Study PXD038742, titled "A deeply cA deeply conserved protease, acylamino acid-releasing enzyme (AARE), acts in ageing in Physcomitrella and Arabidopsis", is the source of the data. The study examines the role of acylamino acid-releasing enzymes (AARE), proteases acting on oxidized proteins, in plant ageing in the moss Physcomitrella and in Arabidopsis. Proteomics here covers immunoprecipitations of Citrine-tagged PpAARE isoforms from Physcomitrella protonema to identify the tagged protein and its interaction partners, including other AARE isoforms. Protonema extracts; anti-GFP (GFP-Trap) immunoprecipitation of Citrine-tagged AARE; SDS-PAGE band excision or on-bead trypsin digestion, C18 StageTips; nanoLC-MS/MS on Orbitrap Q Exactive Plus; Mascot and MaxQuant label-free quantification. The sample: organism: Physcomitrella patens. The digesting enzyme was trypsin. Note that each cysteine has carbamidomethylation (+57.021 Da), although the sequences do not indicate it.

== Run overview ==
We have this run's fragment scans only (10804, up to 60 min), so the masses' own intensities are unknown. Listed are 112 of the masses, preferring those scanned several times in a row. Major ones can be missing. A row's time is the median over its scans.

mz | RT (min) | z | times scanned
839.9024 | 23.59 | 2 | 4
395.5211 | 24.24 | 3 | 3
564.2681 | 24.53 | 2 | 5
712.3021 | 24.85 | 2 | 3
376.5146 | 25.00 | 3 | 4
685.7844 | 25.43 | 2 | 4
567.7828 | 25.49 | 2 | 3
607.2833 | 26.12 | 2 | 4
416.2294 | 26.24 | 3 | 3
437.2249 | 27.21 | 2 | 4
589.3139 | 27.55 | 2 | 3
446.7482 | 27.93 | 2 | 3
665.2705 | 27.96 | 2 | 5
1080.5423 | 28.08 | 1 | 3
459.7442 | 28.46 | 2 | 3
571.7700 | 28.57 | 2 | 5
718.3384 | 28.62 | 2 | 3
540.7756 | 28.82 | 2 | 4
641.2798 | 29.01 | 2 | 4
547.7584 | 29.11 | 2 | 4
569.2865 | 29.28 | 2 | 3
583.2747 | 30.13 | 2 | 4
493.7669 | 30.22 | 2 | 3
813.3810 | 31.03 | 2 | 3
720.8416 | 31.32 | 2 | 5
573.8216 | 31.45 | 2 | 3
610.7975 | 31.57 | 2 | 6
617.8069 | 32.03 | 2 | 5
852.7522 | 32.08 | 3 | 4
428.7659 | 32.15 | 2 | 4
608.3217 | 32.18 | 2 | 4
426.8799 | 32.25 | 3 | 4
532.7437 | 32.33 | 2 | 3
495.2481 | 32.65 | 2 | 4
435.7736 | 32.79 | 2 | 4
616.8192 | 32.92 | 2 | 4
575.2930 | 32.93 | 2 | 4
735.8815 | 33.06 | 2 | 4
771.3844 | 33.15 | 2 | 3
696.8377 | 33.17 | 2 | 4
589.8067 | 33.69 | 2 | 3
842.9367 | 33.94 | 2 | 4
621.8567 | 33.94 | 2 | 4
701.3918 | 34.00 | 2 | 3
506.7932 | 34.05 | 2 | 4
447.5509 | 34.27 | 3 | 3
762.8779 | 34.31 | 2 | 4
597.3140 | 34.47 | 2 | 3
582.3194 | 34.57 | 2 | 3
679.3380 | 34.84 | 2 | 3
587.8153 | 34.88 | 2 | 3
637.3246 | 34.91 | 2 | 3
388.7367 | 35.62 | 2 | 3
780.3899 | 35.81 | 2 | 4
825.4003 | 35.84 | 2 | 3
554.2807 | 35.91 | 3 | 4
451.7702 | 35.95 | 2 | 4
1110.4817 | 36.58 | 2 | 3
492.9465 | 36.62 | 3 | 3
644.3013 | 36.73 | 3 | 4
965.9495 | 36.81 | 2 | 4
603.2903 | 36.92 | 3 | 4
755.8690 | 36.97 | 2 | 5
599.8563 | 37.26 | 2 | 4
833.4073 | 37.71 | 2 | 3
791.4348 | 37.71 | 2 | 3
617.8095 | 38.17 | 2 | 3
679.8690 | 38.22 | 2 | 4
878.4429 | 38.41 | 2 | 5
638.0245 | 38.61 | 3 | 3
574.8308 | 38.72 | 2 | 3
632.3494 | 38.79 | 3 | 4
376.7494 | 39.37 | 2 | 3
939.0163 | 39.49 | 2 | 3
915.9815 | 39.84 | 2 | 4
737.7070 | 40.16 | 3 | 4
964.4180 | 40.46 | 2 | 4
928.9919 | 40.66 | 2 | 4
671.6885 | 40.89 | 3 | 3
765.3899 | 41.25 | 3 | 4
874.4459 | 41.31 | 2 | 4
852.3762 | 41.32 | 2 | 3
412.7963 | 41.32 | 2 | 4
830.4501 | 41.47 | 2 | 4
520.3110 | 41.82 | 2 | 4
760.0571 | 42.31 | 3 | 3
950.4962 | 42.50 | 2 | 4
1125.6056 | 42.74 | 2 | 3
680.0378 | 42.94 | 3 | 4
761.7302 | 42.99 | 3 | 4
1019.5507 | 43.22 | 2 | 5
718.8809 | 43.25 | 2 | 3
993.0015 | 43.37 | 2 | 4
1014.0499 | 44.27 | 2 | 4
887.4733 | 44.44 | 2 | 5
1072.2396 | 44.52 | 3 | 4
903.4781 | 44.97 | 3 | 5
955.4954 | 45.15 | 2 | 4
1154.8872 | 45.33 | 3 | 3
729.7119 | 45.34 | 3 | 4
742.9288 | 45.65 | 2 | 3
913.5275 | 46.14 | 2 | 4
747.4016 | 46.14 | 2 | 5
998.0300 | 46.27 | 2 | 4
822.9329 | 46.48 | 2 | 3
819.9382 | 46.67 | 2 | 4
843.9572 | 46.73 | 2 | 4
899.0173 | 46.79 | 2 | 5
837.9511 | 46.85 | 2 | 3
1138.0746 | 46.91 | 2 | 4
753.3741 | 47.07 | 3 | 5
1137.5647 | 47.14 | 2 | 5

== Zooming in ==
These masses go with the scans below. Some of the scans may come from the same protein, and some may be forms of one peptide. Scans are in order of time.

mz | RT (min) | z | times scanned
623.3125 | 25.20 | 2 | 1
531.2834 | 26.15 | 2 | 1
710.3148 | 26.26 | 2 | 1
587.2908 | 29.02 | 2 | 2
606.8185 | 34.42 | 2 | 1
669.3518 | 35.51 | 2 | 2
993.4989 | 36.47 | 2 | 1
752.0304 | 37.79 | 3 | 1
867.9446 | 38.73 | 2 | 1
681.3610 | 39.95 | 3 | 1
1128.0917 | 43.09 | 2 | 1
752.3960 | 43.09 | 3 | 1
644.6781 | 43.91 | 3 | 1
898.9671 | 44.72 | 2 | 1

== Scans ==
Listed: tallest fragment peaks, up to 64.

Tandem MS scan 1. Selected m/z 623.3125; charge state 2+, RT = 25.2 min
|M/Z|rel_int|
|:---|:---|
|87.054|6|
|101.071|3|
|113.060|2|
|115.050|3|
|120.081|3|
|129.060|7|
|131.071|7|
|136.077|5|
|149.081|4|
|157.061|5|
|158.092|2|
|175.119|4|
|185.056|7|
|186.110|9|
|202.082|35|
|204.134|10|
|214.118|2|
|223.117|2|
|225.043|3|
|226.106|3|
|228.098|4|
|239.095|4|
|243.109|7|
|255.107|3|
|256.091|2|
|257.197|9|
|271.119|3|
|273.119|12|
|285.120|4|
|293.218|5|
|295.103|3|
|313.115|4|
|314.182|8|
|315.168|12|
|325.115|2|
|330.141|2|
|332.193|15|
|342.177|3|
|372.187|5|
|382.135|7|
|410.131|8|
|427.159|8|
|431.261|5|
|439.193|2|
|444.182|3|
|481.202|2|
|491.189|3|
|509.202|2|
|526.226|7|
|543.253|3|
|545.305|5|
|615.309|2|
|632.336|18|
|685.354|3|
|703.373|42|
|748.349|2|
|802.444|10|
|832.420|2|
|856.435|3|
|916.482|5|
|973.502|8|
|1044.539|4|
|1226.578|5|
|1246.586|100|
Fragment ions: {"204.134": "y2 +GK", "332.193": "y3 +Q", "431.261": "y4 +V", "545.305": "y5 +N", "632.336": "y6 +S", "703.373": "y7 +A", "802.444": "y8 +V", "916.482": "y9 +N", "973.502": "y10 +G", "1044.539": "y11 +A", "202.082": "b2 +SN", "273.119": "b3 +A", "330.141": "b4 +G", "444.182": "b5 +N", "543.253": "b6 +V", "314.182": "y3-H2O", "315.168": "y3-NH3", "615.309": "y6-NH3", "185.056": "b2-NH3", "255.107": "b3-H2O", "256.091": "b3-NH3", "313.115": "b4-NH3", "427.159": "b5-NH3", "526.226": "b6-NH3", "214.118": "int. NV", "243.109": "int. NAG", "342.177": "int. NVQ", "372.187": "int. NVAS", "87.054": "Imm-N", "101.071": "Imm-Q"}
Best match: SNAGNVASNVQGK - 99%
Source protein: Uncharacterized protein (LOC112281944, A9RJU4, Physcomitrium patens)

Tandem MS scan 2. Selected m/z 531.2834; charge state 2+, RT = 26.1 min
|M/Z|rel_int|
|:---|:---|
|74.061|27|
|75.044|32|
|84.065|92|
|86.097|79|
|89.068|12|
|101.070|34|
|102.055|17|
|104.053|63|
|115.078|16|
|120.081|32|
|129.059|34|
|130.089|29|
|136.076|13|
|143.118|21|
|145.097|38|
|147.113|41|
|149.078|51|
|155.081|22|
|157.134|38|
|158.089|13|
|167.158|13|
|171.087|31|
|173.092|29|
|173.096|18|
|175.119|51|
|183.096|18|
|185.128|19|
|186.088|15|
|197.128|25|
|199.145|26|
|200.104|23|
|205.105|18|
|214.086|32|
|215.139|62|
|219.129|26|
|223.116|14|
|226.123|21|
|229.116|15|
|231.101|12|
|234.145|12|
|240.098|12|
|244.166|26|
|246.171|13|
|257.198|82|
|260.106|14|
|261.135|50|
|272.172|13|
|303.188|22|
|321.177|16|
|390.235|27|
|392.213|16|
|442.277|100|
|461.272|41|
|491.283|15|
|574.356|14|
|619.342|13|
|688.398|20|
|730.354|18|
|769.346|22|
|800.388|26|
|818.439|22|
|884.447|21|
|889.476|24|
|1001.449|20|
Fragment ions: {"147.113": "y1 +K", "390.235": "y4 +SGV", "461.272": "y5 +A", "574.356": "y6 +I", "688.398": "y7 +N", "889.476": "y9 +SN", "173.092": "b2 +AT", "155.081": "b2-H2O", "145.097": "a2", "74.061": "Imm-T", "86.097": "Imm-L/I"}
Best match: ATSNNIASGVK - 99%
Source protein: Uncharacterized protein (LOC112281944, A9RJU4, Physcomitrium patens)

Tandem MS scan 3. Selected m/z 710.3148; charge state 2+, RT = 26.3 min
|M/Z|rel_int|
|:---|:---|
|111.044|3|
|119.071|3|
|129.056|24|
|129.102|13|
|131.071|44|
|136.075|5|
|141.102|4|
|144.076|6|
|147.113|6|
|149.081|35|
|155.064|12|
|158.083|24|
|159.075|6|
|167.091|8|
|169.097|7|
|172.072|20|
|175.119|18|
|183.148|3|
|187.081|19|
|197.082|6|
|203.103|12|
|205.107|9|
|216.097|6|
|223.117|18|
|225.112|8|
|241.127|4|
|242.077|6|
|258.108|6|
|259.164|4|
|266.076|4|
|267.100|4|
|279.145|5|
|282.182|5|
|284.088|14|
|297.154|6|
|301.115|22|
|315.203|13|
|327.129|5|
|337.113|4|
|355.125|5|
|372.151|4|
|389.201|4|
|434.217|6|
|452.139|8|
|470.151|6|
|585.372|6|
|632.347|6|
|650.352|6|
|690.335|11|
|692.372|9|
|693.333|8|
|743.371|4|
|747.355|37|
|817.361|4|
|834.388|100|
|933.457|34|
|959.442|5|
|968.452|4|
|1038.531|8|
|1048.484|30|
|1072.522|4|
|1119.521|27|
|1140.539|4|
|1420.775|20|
Fragment ions: {"175.119": "y1 +R", "434.217": "y3 +CV", "690.335": "y6 +GAQ", "747.355": "y7 +G", "834.388": "y8 +S", "933.457": "y9 +V", "1048.484": "y10 +D", "1119.521": "y11 +A", "172.072": "b2 +NG", "301.115": "b3 +E", "372.151": "b4 +A", "817.361": "y8-NH3", "284.088": "b3-NH3", "355.125": "b4-NH3", "470.151": "b5-NH3", "144.076": "a2", "258.108": "int. GEA"}
Best match: NGEADVSGGAQCVR - 99%
Source protein: BAT2 N-terminal domain-containing protein (LOC112277900, A0A2K1IBK3, Physcomitrium patens)
Probably mixed in: SAGELESGNAGEPAK, charge 2, m/z 708.83; its peaks: y1 147.113, b2 159.075, b3 216.097, y3 315.203, y8 743.371, y10 959.442, y11 1072.522

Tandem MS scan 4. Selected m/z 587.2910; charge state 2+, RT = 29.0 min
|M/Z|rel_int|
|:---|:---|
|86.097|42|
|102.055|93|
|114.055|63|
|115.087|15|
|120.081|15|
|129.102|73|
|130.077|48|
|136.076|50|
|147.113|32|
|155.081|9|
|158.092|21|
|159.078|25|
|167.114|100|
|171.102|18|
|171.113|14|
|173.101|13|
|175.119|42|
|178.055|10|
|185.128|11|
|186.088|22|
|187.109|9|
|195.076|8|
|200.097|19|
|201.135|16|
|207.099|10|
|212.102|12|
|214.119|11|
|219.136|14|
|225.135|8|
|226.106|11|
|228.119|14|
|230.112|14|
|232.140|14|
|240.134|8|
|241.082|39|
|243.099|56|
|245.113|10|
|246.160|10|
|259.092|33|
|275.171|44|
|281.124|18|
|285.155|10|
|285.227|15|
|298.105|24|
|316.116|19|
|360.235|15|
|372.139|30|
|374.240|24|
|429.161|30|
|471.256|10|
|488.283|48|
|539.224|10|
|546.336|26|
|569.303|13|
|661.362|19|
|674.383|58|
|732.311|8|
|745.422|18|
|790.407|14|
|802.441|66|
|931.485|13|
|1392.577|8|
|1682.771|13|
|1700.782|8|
Fragment ions: {"147.113": "y1 +K", "275.171": "y3 +GA", "374.240": "y4 +V", "488.283": "y5 +N", "674.383": "y7 +SV", "745.422": "y8 +A", "802.441": "y9 +G", "931.485": "y10 +E", "114.055": "b1 +(+42.01)-A", "243.099": "b2 +E", "372.139": "b3 +E", "429.161": "b4 +G", "129.102": "y1-H2O", "471.256": "y5-NH3", "298.105": "int. EEG-H2O", "316.116": "int. EEG", "102.055": "Imm-E"}
Best match: (+42.01)-AEEGASVNVGAK - 99%
Source protein: Uncharacterized protein (PHYPA_007386, A0A2K1KIV9, Physcomitrium patens)

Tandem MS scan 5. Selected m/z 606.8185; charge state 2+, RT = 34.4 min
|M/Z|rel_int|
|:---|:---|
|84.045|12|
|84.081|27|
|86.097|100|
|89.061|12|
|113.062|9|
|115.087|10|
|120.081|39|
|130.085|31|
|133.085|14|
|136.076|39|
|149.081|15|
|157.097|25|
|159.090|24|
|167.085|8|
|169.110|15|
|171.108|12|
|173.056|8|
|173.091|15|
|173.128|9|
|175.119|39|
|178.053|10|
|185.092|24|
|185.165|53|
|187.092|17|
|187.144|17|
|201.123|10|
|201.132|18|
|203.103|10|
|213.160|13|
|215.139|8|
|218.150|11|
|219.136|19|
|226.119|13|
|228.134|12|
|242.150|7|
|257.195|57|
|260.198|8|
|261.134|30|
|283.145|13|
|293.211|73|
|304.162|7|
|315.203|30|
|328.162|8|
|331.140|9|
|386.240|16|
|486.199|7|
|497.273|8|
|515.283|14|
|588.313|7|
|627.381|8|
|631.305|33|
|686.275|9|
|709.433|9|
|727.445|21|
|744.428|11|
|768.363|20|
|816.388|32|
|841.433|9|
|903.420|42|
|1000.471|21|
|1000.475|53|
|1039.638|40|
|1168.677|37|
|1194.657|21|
Fragment ions: {"218.150": "y2 +AK", "315.203": "y3 +P", "386.240": "y4 +A", "515.283": "y5 +E", "816.388": "y7 +WD", "903.420": "y8 +S", "1000.475": "y9 +P", "213.160": "b2 +LV", "130.085": "y1-NH3", "201.123": "y2-NH3", "497.273": "y5-H2O", "185.165": "a2", "486.199": "int. PSWD", "686.275": "int. PSWDEA", "84.045": "Imm-E-H2O", "84.081": "Imm-K-NH3", "86.097": "Imm-L/I", "159.090": "Imm-W"}
Best match: LVPSWDEAPAK - 99%
Source protein: RNA helicase (LOC112278990, A0A2K1L0X0, Physcomitrium patens)

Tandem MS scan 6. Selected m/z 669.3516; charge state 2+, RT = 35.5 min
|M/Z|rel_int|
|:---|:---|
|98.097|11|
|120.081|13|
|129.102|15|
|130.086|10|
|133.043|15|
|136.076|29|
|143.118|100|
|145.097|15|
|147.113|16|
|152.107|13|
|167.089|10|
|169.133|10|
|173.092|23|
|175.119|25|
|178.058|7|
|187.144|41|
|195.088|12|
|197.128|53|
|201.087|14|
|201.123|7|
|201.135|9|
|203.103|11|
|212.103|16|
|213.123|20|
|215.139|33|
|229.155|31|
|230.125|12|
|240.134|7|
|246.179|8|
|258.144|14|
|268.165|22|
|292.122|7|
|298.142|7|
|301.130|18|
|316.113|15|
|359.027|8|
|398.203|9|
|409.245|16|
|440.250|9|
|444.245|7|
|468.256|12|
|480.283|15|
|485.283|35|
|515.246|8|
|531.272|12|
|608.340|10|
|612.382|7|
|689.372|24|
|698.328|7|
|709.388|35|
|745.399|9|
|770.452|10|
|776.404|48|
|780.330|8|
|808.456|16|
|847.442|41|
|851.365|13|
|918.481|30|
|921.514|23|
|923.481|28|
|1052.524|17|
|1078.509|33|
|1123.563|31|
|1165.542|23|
Fragment ions: none made
Best match: unassigned

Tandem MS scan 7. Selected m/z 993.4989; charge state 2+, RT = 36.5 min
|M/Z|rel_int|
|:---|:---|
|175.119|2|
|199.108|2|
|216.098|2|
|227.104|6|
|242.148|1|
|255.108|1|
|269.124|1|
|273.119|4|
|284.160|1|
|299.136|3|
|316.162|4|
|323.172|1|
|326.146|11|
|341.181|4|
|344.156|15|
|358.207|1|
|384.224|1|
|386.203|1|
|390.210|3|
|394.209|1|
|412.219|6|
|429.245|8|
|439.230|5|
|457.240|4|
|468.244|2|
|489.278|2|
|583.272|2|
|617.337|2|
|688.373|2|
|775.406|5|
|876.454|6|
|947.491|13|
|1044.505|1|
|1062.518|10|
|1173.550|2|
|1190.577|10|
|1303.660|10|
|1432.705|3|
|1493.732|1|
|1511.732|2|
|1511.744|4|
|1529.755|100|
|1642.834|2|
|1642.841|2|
Fragment ions: {"175.119": "y1 +R", "390.210": "y4 +SGA", "489.278": "y5 +V", "617.337": "y6 +Q", "688.373": "y7 +A", "775.406": "y8 +S", "876.454": "y9 +T", "947.491": "y10 +A", "1062.518": "y11 +D", "1190.577": "y12 +Q", "1303.660": "y13 +L", "1432.705": "y14 +E", "1529.755": "y15 +P", "1642.841": "y16 +I", "216.098": "b3 +AGS", "273.119": "b4 +G", "344.156": "b5 +A", "457.240": "b6 +I", "1044.505": "y11-H2O", "1173.550": "y12-NH3", "1511.744": "y15-H2O", "255.108": "b4-H2O", "326.146": "b5-H2O", "439.230": "b6-H2O", "316.162": "a5", "429.245": "a6", "199.108": "int. PE-CO", "227.104": "int. PE", "242.148": "int. LQ", "386.203": "int. SAQV", "468.244": "int. PELQ", "583.272": "int. PELQD"}
Best match: AGSGAIPELQDATSAQVSGAR - 99%
Source protein: Uncharacterized protein (LOC112281944, A9RJU4, Physcomitrium patens)

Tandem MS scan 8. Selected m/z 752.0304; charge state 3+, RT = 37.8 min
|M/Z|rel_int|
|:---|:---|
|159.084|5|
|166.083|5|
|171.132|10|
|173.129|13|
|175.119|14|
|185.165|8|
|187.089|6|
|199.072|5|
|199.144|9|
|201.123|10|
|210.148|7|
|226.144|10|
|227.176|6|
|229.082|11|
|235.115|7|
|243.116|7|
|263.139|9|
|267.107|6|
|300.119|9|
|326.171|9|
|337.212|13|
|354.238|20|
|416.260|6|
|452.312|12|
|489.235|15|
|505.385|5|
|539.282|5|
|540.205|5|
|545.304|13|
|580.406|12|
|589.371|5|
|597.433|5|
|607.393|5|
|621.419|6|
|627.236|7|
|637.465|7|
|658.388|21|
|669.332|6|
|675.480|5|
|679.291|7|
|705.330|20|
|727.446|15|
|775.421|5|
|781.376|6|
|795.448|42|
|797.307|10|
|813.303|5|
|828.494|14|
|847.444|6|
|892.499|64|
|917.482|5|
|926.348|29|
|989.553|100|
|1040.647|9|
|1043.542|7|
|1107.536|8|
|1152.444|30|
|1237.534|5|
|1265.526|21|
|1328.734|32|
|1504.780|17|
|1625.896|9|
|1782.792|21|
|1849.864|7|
Fragment ions: {"175.119": "y1 +R", "416.260": "y3 +LQ", "545.304": "y4 +E", "658.388": "y5 +L", "795.448": "y6 +H", "892.499": "y7 +P", "989.553": "y8 +P", "1328.734": "y11 +PEL", "229.082": "b2 +(+42.01)-AD", "300.119": "b3 +A", "797.307": "b8", "926.348": "b9 +E", "1152.444": "b11 +PE", "1265.526": "b12 +L", "1237.534": "a12", "267.107": "int. EH"}
Best match: (+42.01)-ADASSGEHEPELPPHLELQR - 99%
Source protein: DNA-directed RNA polymerases I and III subunit RPAC1 (LOC112282448, A9T5P0, Physcomitrium patens)

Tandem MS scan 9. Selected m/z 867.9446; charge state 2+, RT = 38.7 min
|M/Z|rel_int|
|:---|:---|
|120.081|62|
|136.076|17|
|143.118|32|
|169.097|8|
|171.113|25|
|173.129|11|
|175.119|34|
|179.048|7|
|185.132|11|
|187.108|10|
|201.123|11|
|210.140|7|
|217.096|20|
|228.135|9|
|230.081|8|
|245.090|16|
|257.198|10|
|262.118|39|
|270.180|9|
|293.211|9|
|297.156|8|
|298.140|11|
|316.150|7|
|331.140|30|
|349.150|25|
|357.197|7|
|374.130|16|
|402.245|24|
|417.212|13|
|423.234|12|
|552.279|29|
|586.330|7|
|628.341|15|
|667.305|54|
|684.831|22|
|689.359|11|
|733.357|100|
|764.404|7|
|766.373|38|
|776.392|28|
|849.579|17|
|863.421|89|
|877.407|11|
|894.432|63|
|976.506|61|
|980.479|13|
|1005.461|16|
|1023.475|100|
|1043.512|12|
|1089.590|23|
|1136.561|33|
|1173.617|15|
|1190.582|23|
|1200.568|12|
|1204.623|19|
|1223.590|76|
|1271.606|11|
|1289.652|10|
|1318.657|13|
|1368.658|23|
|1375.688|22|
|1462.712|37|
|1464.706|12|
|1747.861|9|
Fragment ions: {"175.119": "y1 +R", "402.245": "y3 +QV", "689.359": "y6 +TAD", "776.392": "y7 +S", "863.421": "y8 +S", "976.506": "y9 +L", "1089.590": "y10 +L", "1204.623": "y11 +D", "1318.657": "y12 +N", "1375.688": "y13 +G", "1462.712": "y14 +S", "171.113": "b2 +GI", "270.180": "b3 +V", "143.118": "a2", "374.130": "int. SGND"}
Best match: GIVSGNDLLSSTADQVR as its M+3 isotope - 90%
Source protein: RNA helicase (LOC112278990, A0A2K1L0X0, Physcomitrium patens)

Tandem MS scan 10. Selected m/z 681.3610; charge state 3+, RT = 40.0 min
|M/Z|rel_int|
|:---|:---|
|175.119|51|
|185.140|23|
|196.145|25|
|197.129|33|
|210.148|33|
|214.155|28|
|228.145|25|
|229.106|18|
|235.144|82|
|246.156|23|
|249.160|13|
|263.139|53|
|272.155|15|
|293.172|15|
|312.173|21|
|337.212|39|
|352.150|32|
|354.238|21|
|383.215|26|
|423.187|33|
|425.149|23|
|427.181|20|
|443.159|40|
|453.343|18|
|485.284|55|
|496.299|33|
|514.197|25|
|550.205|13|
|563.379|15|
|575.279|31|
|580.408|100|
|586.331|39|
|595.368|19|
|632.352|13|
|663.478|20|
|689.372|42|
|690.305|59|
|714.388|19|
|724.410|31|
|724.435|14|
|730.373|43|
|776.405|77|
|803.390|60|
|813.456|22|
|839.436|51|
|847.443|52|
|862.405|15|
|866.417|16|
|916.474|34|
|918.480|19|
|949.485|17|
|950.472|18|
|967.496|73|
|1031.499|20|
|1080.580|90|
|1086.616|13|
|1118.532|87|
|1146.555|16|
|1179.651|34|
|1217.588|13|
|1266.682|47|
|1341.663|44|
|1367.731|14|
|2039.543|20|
Fragment ions: {"175.119": "y1 +R", "383.215": "y3 +AH", "496.299": "y4 +L", "595.368": "y5 +V", "724.410": "y6 +E", "839.436": "y7 +D", "967.496": "y8 +Q", "1080.580": "y9 +I", "1179.651": "y10 +V", "1266.682": "y11 +S", "1367.731": "y12 +T", "263.139": "b2 +VY", "949.485": "y8-H2O", "950.472": "y8-NH3", "235.144": "a2"}
Best match: VYIANNTSVIQDEVLAHR - 99%
Source protein: DNA-directed RNA polymerases I and III subunit RPAC1 (LOC112282448, A9T5P0, Physcomitrium patens)
Probably mixed in: QLSDLLDEAEAR, charge 2, m/z 680.34; its peaks: y2 246.156, y5 575.279, y6 690.305, y7 803.390, y8 916.474, y9 1031.499, y10 1118.532

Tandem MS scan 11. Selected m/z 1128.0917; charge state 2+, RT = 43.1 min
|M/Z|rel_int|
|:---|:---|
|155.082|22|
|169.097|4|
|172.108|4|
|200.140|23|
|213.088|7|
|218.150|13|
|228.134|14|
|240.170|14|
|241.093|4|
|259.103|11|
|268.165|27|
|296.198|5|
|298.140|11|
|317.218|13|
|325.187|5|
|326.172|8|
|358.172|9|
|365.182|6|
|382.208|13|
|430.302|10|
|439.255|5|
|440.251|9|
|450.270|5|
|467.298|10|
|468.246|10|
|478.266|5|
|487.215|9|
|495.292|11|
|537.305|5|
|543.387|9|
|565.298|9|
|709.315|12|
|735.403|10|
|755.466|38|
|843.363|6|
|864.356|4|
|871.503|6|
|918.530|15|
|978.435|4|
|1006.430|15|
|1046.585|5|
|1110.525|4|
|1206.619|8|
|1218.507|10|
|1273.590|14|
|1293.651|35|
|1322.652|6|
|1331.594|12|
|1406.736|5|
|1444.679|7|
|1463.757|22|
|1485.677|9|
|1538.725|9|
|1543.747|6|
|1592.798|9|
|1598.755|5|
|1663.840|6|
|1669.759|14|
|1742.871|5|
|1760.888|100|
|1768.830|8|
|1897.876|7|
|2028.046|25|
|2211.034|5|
Fragment ions: {"218.150": "y2 +AK", "317.218": "y3 +V", "430.302": "y4 +I", "543.387": "y5 +I", "755.466": "y7 +PD", "918.530": "y8 +Y", "1046.585": "y9 +Q", "1206.619": "y10 +C", "1293.651": "y11 +S", "1406.736": "y12 +I", "1463.757": "y13 +G", "1592.798": "y14 +E", "1663.840": "y15 +A", "1760.888": "y16 +P", "2028.046": "y19 +PGL", "228.134": "b2 +NL", "325.187": "b3 +P", "382.208": "b4 +G", "495.292": "b5 +L", "1742.871": "y16-H2O", "365.182": "b4-NH3", "478.266": "b5-NH3", "200.140": "a2", "467.298": "a5", "155.082": "int. PG", "169.097": "int. PA", "213.088": "int. PD", "268.165": "int. LPG", "298.140": "int. PAE", "326.172": "int. PDI", "439.255": "int. PDII", "468.246": "int. PAEGI", "565.298": "int. PGLPAE"}
Best match: NLPGLPAEGISCQYPDIIVAK - 99%
Source protein: DNA-directed RNA polymerases I and III subunit RPAC1 (LOC112282448, A9T5P0, Physcomitrium patens)

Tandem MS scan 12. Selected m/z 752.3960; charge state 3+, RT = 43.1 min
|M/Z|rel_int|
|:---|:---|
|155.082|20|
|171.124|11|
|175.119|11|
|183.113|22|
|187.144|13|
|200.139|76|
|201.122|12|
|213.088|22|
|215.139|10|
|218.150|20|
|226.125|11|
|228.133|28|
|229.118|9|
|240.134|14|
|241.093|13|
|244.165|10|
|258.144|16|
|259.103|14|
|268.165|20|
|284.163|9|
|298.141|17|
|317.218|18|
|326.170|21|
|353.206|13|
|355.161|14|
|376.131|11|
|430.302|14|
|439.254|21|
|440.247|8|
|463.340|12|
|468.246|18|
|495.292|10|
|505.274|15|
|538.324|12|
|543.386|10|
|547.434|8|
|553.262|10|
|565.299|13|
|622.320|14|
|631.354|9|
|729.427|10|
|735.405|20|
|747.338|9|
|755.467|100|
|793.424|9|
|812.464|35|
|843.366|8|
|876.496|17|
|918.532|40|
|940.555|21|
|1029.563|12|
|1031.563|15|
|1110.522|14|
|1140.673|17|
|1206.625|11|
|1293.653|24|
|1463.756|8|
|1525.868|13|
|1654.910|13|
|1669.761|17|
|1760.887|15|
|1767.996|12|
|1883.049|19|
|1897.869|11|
The same neutral mass as scan 11, in a different charge state and at about the same time. Shared peaks include scan 11's y4, y5, y7, y8, y10, y11, y13 and y16.
Fragment ions: {"218.150": "y2 +AK", "317.218": "y3 +V", "430.302": "y4 +I", "543.386": "y5 +I", "755.467": "y7 +PD", "918.532": "y8 +Y", "1206.625": "y10 +CQ", "1293.653": "y11 +S", "1463.756": "y13 +GI", "1760.887": "y16 +PAE", "228.133": "b2 +NL", "495.292": "b5 +PGL", "201.122": "y2-NH3", "1029.563": "y9-NH3", "200.139": "a2", "240.134": "int. GIS-H2O", "258.144": "int. GIS", "268.165": "int. LPG", "298.141": "int. PAE", "326.170": "int. PDI", "355.161": "int. PAEG", "376.131": "int. SCQ", "439.254": "int. PDII", "468.246": "int. PAEGI", "538.324": "int. PDIIV", "565.299": "int. PGLPAE"}
Best match: NLPGLPAEGISCQYPDIIVAK - 99%
Source protein: DNA-directed RNA polymerases I and III subunit RPAC1 (LOC112282448, A9T5P0, Physcomitrium patens)

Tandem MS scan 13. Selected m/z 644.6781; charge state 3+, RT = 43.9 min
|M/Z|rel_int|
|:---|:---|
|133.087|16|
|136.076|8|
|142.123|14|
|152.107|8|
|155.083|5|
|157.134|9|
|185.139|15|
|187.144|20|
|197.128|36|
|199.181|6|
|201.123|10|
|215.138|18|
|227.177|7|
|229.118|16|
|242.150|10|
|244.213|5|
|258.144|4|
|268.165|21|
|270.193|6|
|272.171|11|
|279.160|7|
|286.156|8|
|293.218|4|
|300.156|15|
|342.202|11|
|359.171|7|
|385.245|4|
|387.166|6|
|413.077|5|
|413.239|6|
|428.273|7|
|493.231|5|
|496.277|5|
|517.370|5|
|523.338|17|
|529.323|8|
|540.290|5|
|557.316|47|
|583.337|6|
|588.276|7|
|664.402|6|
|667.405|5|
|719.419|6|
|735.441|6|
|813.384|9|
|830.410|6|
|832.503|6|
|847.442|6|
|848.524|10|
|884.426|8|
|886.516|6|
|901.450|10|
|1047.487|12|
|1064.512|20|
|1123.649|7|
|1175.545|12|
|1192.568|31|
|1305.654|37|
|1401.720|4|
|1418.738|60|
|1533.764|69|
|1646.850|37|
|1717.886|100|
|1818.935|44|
Fragment ions: {"272.171": "y2 +PR", "428.273": "y3 +R", "557.316": "y4 +E", "279.160": "y4^2", "830.410": "y7 +SAD", "901.450": "y8 +A", "1064.512": "y9 +Y", "1192.568": "y10 +Q", "1305.654": "y11 +I", "1418.738": "y12 +L", "1533.764": "y13 +D", "1646.850": "y14 +L", "1717.886": "y15 +A", "1818.935": "y16 +T", "215.138": "b2 +LT", "540.290": "y4-NH3", "813.384": "y7-NH3", "884.426": "y8-NH3", "1047.487": "y9-NH3", "1175.545": "y10-NH3", "588.276": "y10-NH3^2", "1401.720": "y12-NH3", "197.128": "b2-H2O", "268.165": "b3-H2O", "496.277": "b5-H2O", "187.144": "a2", "199.181": "int. LI-CO", "201.123": "int. LD-CO", "227.177": "int. LI", "229.118": "int. LD", "242.150": "int. IQ", "300.156": "int. ALD", "342.202": "int. LDL", "413.239": "int. ALDL", "136.076": "Imm-Y"}
Best match: LTALDLIQYASADERPR - 99%
Source protein: RNA helicase (LOC112278990, A0A2K1L0X0, Physcomitrium patens)

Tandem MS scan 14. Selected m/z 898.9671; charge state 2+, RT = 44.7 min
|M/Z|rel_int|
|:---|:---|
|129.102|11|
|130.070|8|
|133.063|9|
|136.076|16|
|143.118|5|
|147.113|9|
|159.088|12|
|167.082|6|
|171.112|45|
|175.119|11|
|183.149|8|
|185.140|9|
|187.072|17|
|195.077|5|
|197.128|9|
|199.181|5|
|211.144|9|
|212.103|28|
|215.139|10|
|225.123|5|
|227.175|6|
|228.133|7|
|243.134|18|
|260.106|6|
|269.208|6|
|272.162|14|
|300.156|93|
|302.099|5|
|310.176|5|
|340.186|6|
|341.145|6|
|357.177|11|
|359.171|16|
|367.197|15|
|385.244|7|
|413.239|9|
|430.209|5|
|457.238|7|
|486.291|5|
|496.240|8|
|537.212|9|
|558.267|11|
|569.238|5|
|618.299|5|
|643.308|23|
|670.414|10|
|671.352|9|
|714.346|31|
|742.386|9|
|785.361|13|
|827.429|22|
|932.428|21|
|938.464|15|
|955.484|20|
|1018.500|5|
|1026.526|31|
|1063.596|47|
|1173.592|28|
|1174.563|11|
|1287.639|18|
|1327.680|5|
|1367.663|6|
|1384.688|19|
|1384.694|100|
Fragment ions: {"147.113": "y1 +K", "310.176": "y2 +Y", "367.197": "y3 +G", "496.240": "y4 +E", "643.308": "y5 +F", "714.346": "y6 +A", "827.429": "y7 +L", "955.484": "y8 +Q", "1026.526": "y9 +A", "1173.592": "y10 +F", "1287.639": "y11 +N", "1384.688": "y12 +P", "171.112": "b2 +IG", "300.156": "b3 +E", "413.239": "b4 +L", "129.102": "y1-H2O", "938.464": "y8-NH3", "1367.663": "y12-NH3", "143.118": "a2", "272.162": "a3", "385.244": "a4", "183.149": "int. LP-CO", "187.072": "int. GE", "211.144": "int. LP", "212.103": "int. PN", "215.139": "int. EL-CO", "225.123": "int. EL-H2O", "243.134": "int. EL", "340.186": "int. ELP", "359.171": "int. PNF", "430.209": "int. PNFA", "558.267": "int. PNFAQ", "671.352": "int. PNFAQL", "136.076": "Imm-Y"}
Best match: IGELPNFAQLAFEGYK - 99%
Source protein: RNA helicase (LOC112278990, A0A2K1L0X0, Physcomitrium patens)

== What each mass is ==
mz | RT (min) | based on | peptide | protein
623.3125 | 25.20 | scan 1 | SNAGNVASNVQGK | Uncharacterized protein (A9RJU4)
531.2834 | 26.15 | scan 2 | ATSNNIASGVK | Uncharacterized protein (A9RJU4)
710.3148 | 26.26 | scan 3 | NGEADVSGGAQCVR | BAT2 N-terminal domain-containing protein (A0A2K1IBK3)
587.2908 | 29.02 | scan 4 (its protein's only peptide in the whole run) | (+42.01)-AEEGASVNVGAK | Uncharacterized protein (A0A2K1KIV9) (rests on one peptide)
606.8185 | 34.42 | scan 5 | LVPSWDEAPAK | RNA helicase (A0A2K1L0X0)
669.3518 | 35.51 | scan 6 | no label | -
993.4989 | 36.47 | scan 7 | AGSGAIPELQDATSAQVSGAR | Uncharacterized protein (A9RJU4)
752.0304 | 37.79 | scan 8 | (+42.01)-ADASSGEHEPELPPHLELQR | DNA-directed RNA polymerases I and III subunit RPAC1 (A9T5P0)
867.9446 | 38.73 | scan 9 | GIVSGNDLLSSTADQVR as its M+3 isotope | RNA helicase (A0A2K1L0X0)
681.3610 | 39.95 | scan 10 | VYIANNTSVIQDEVLAHR | DNA-directed RNA polymerases I and III subunit RPAC1 (A9T5P0)
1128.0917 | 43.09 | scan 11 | NLPGLPAEGISCQYPDIIVAK | DNA-directed RNA polymerases I and III subunit RPAC1 (A9T5P0)
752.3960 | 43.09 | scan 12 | NLPGLPAEGISCQYPDIIVAK | DNA-directed RNA polymerases I and III subunit RPAC1 (A9T5P0)
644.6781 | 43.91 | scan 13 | LTALDLIQYASADERPR | RNA helicase (A0A2K1L0X0)
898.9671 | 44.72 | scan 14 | IGELPNFAQLAFEGYK | RNA helicase (A0A2K1L0X0)

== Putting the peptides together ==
- Scans 1, 2 and 7: 3 peptides of Uncharacterized protein (LOC112281944, A9RJU4, Physcomitrium patens). These scans cover residues 142-162 and 212-235 of its 279 residues.
- Scans 5, 9, 13 and 14: 4 peptides of RNA helicase (LOC112278990, A0A2K1L0X0, Physcomitrium patens). These scans cover residues 58-68, 449-464, 1560-1576 and 1971-1987 of its 2124 residues.
- Scans 8, 10, 11 and 12: 3 peptides of DNA-directed RNA polymerases I and III subunit RPAC1 (LOC112282448, A9T5P0, Physcomitrium patens). These scans cover residues 2-21, 104-121 and 200-220 of its 360 residues.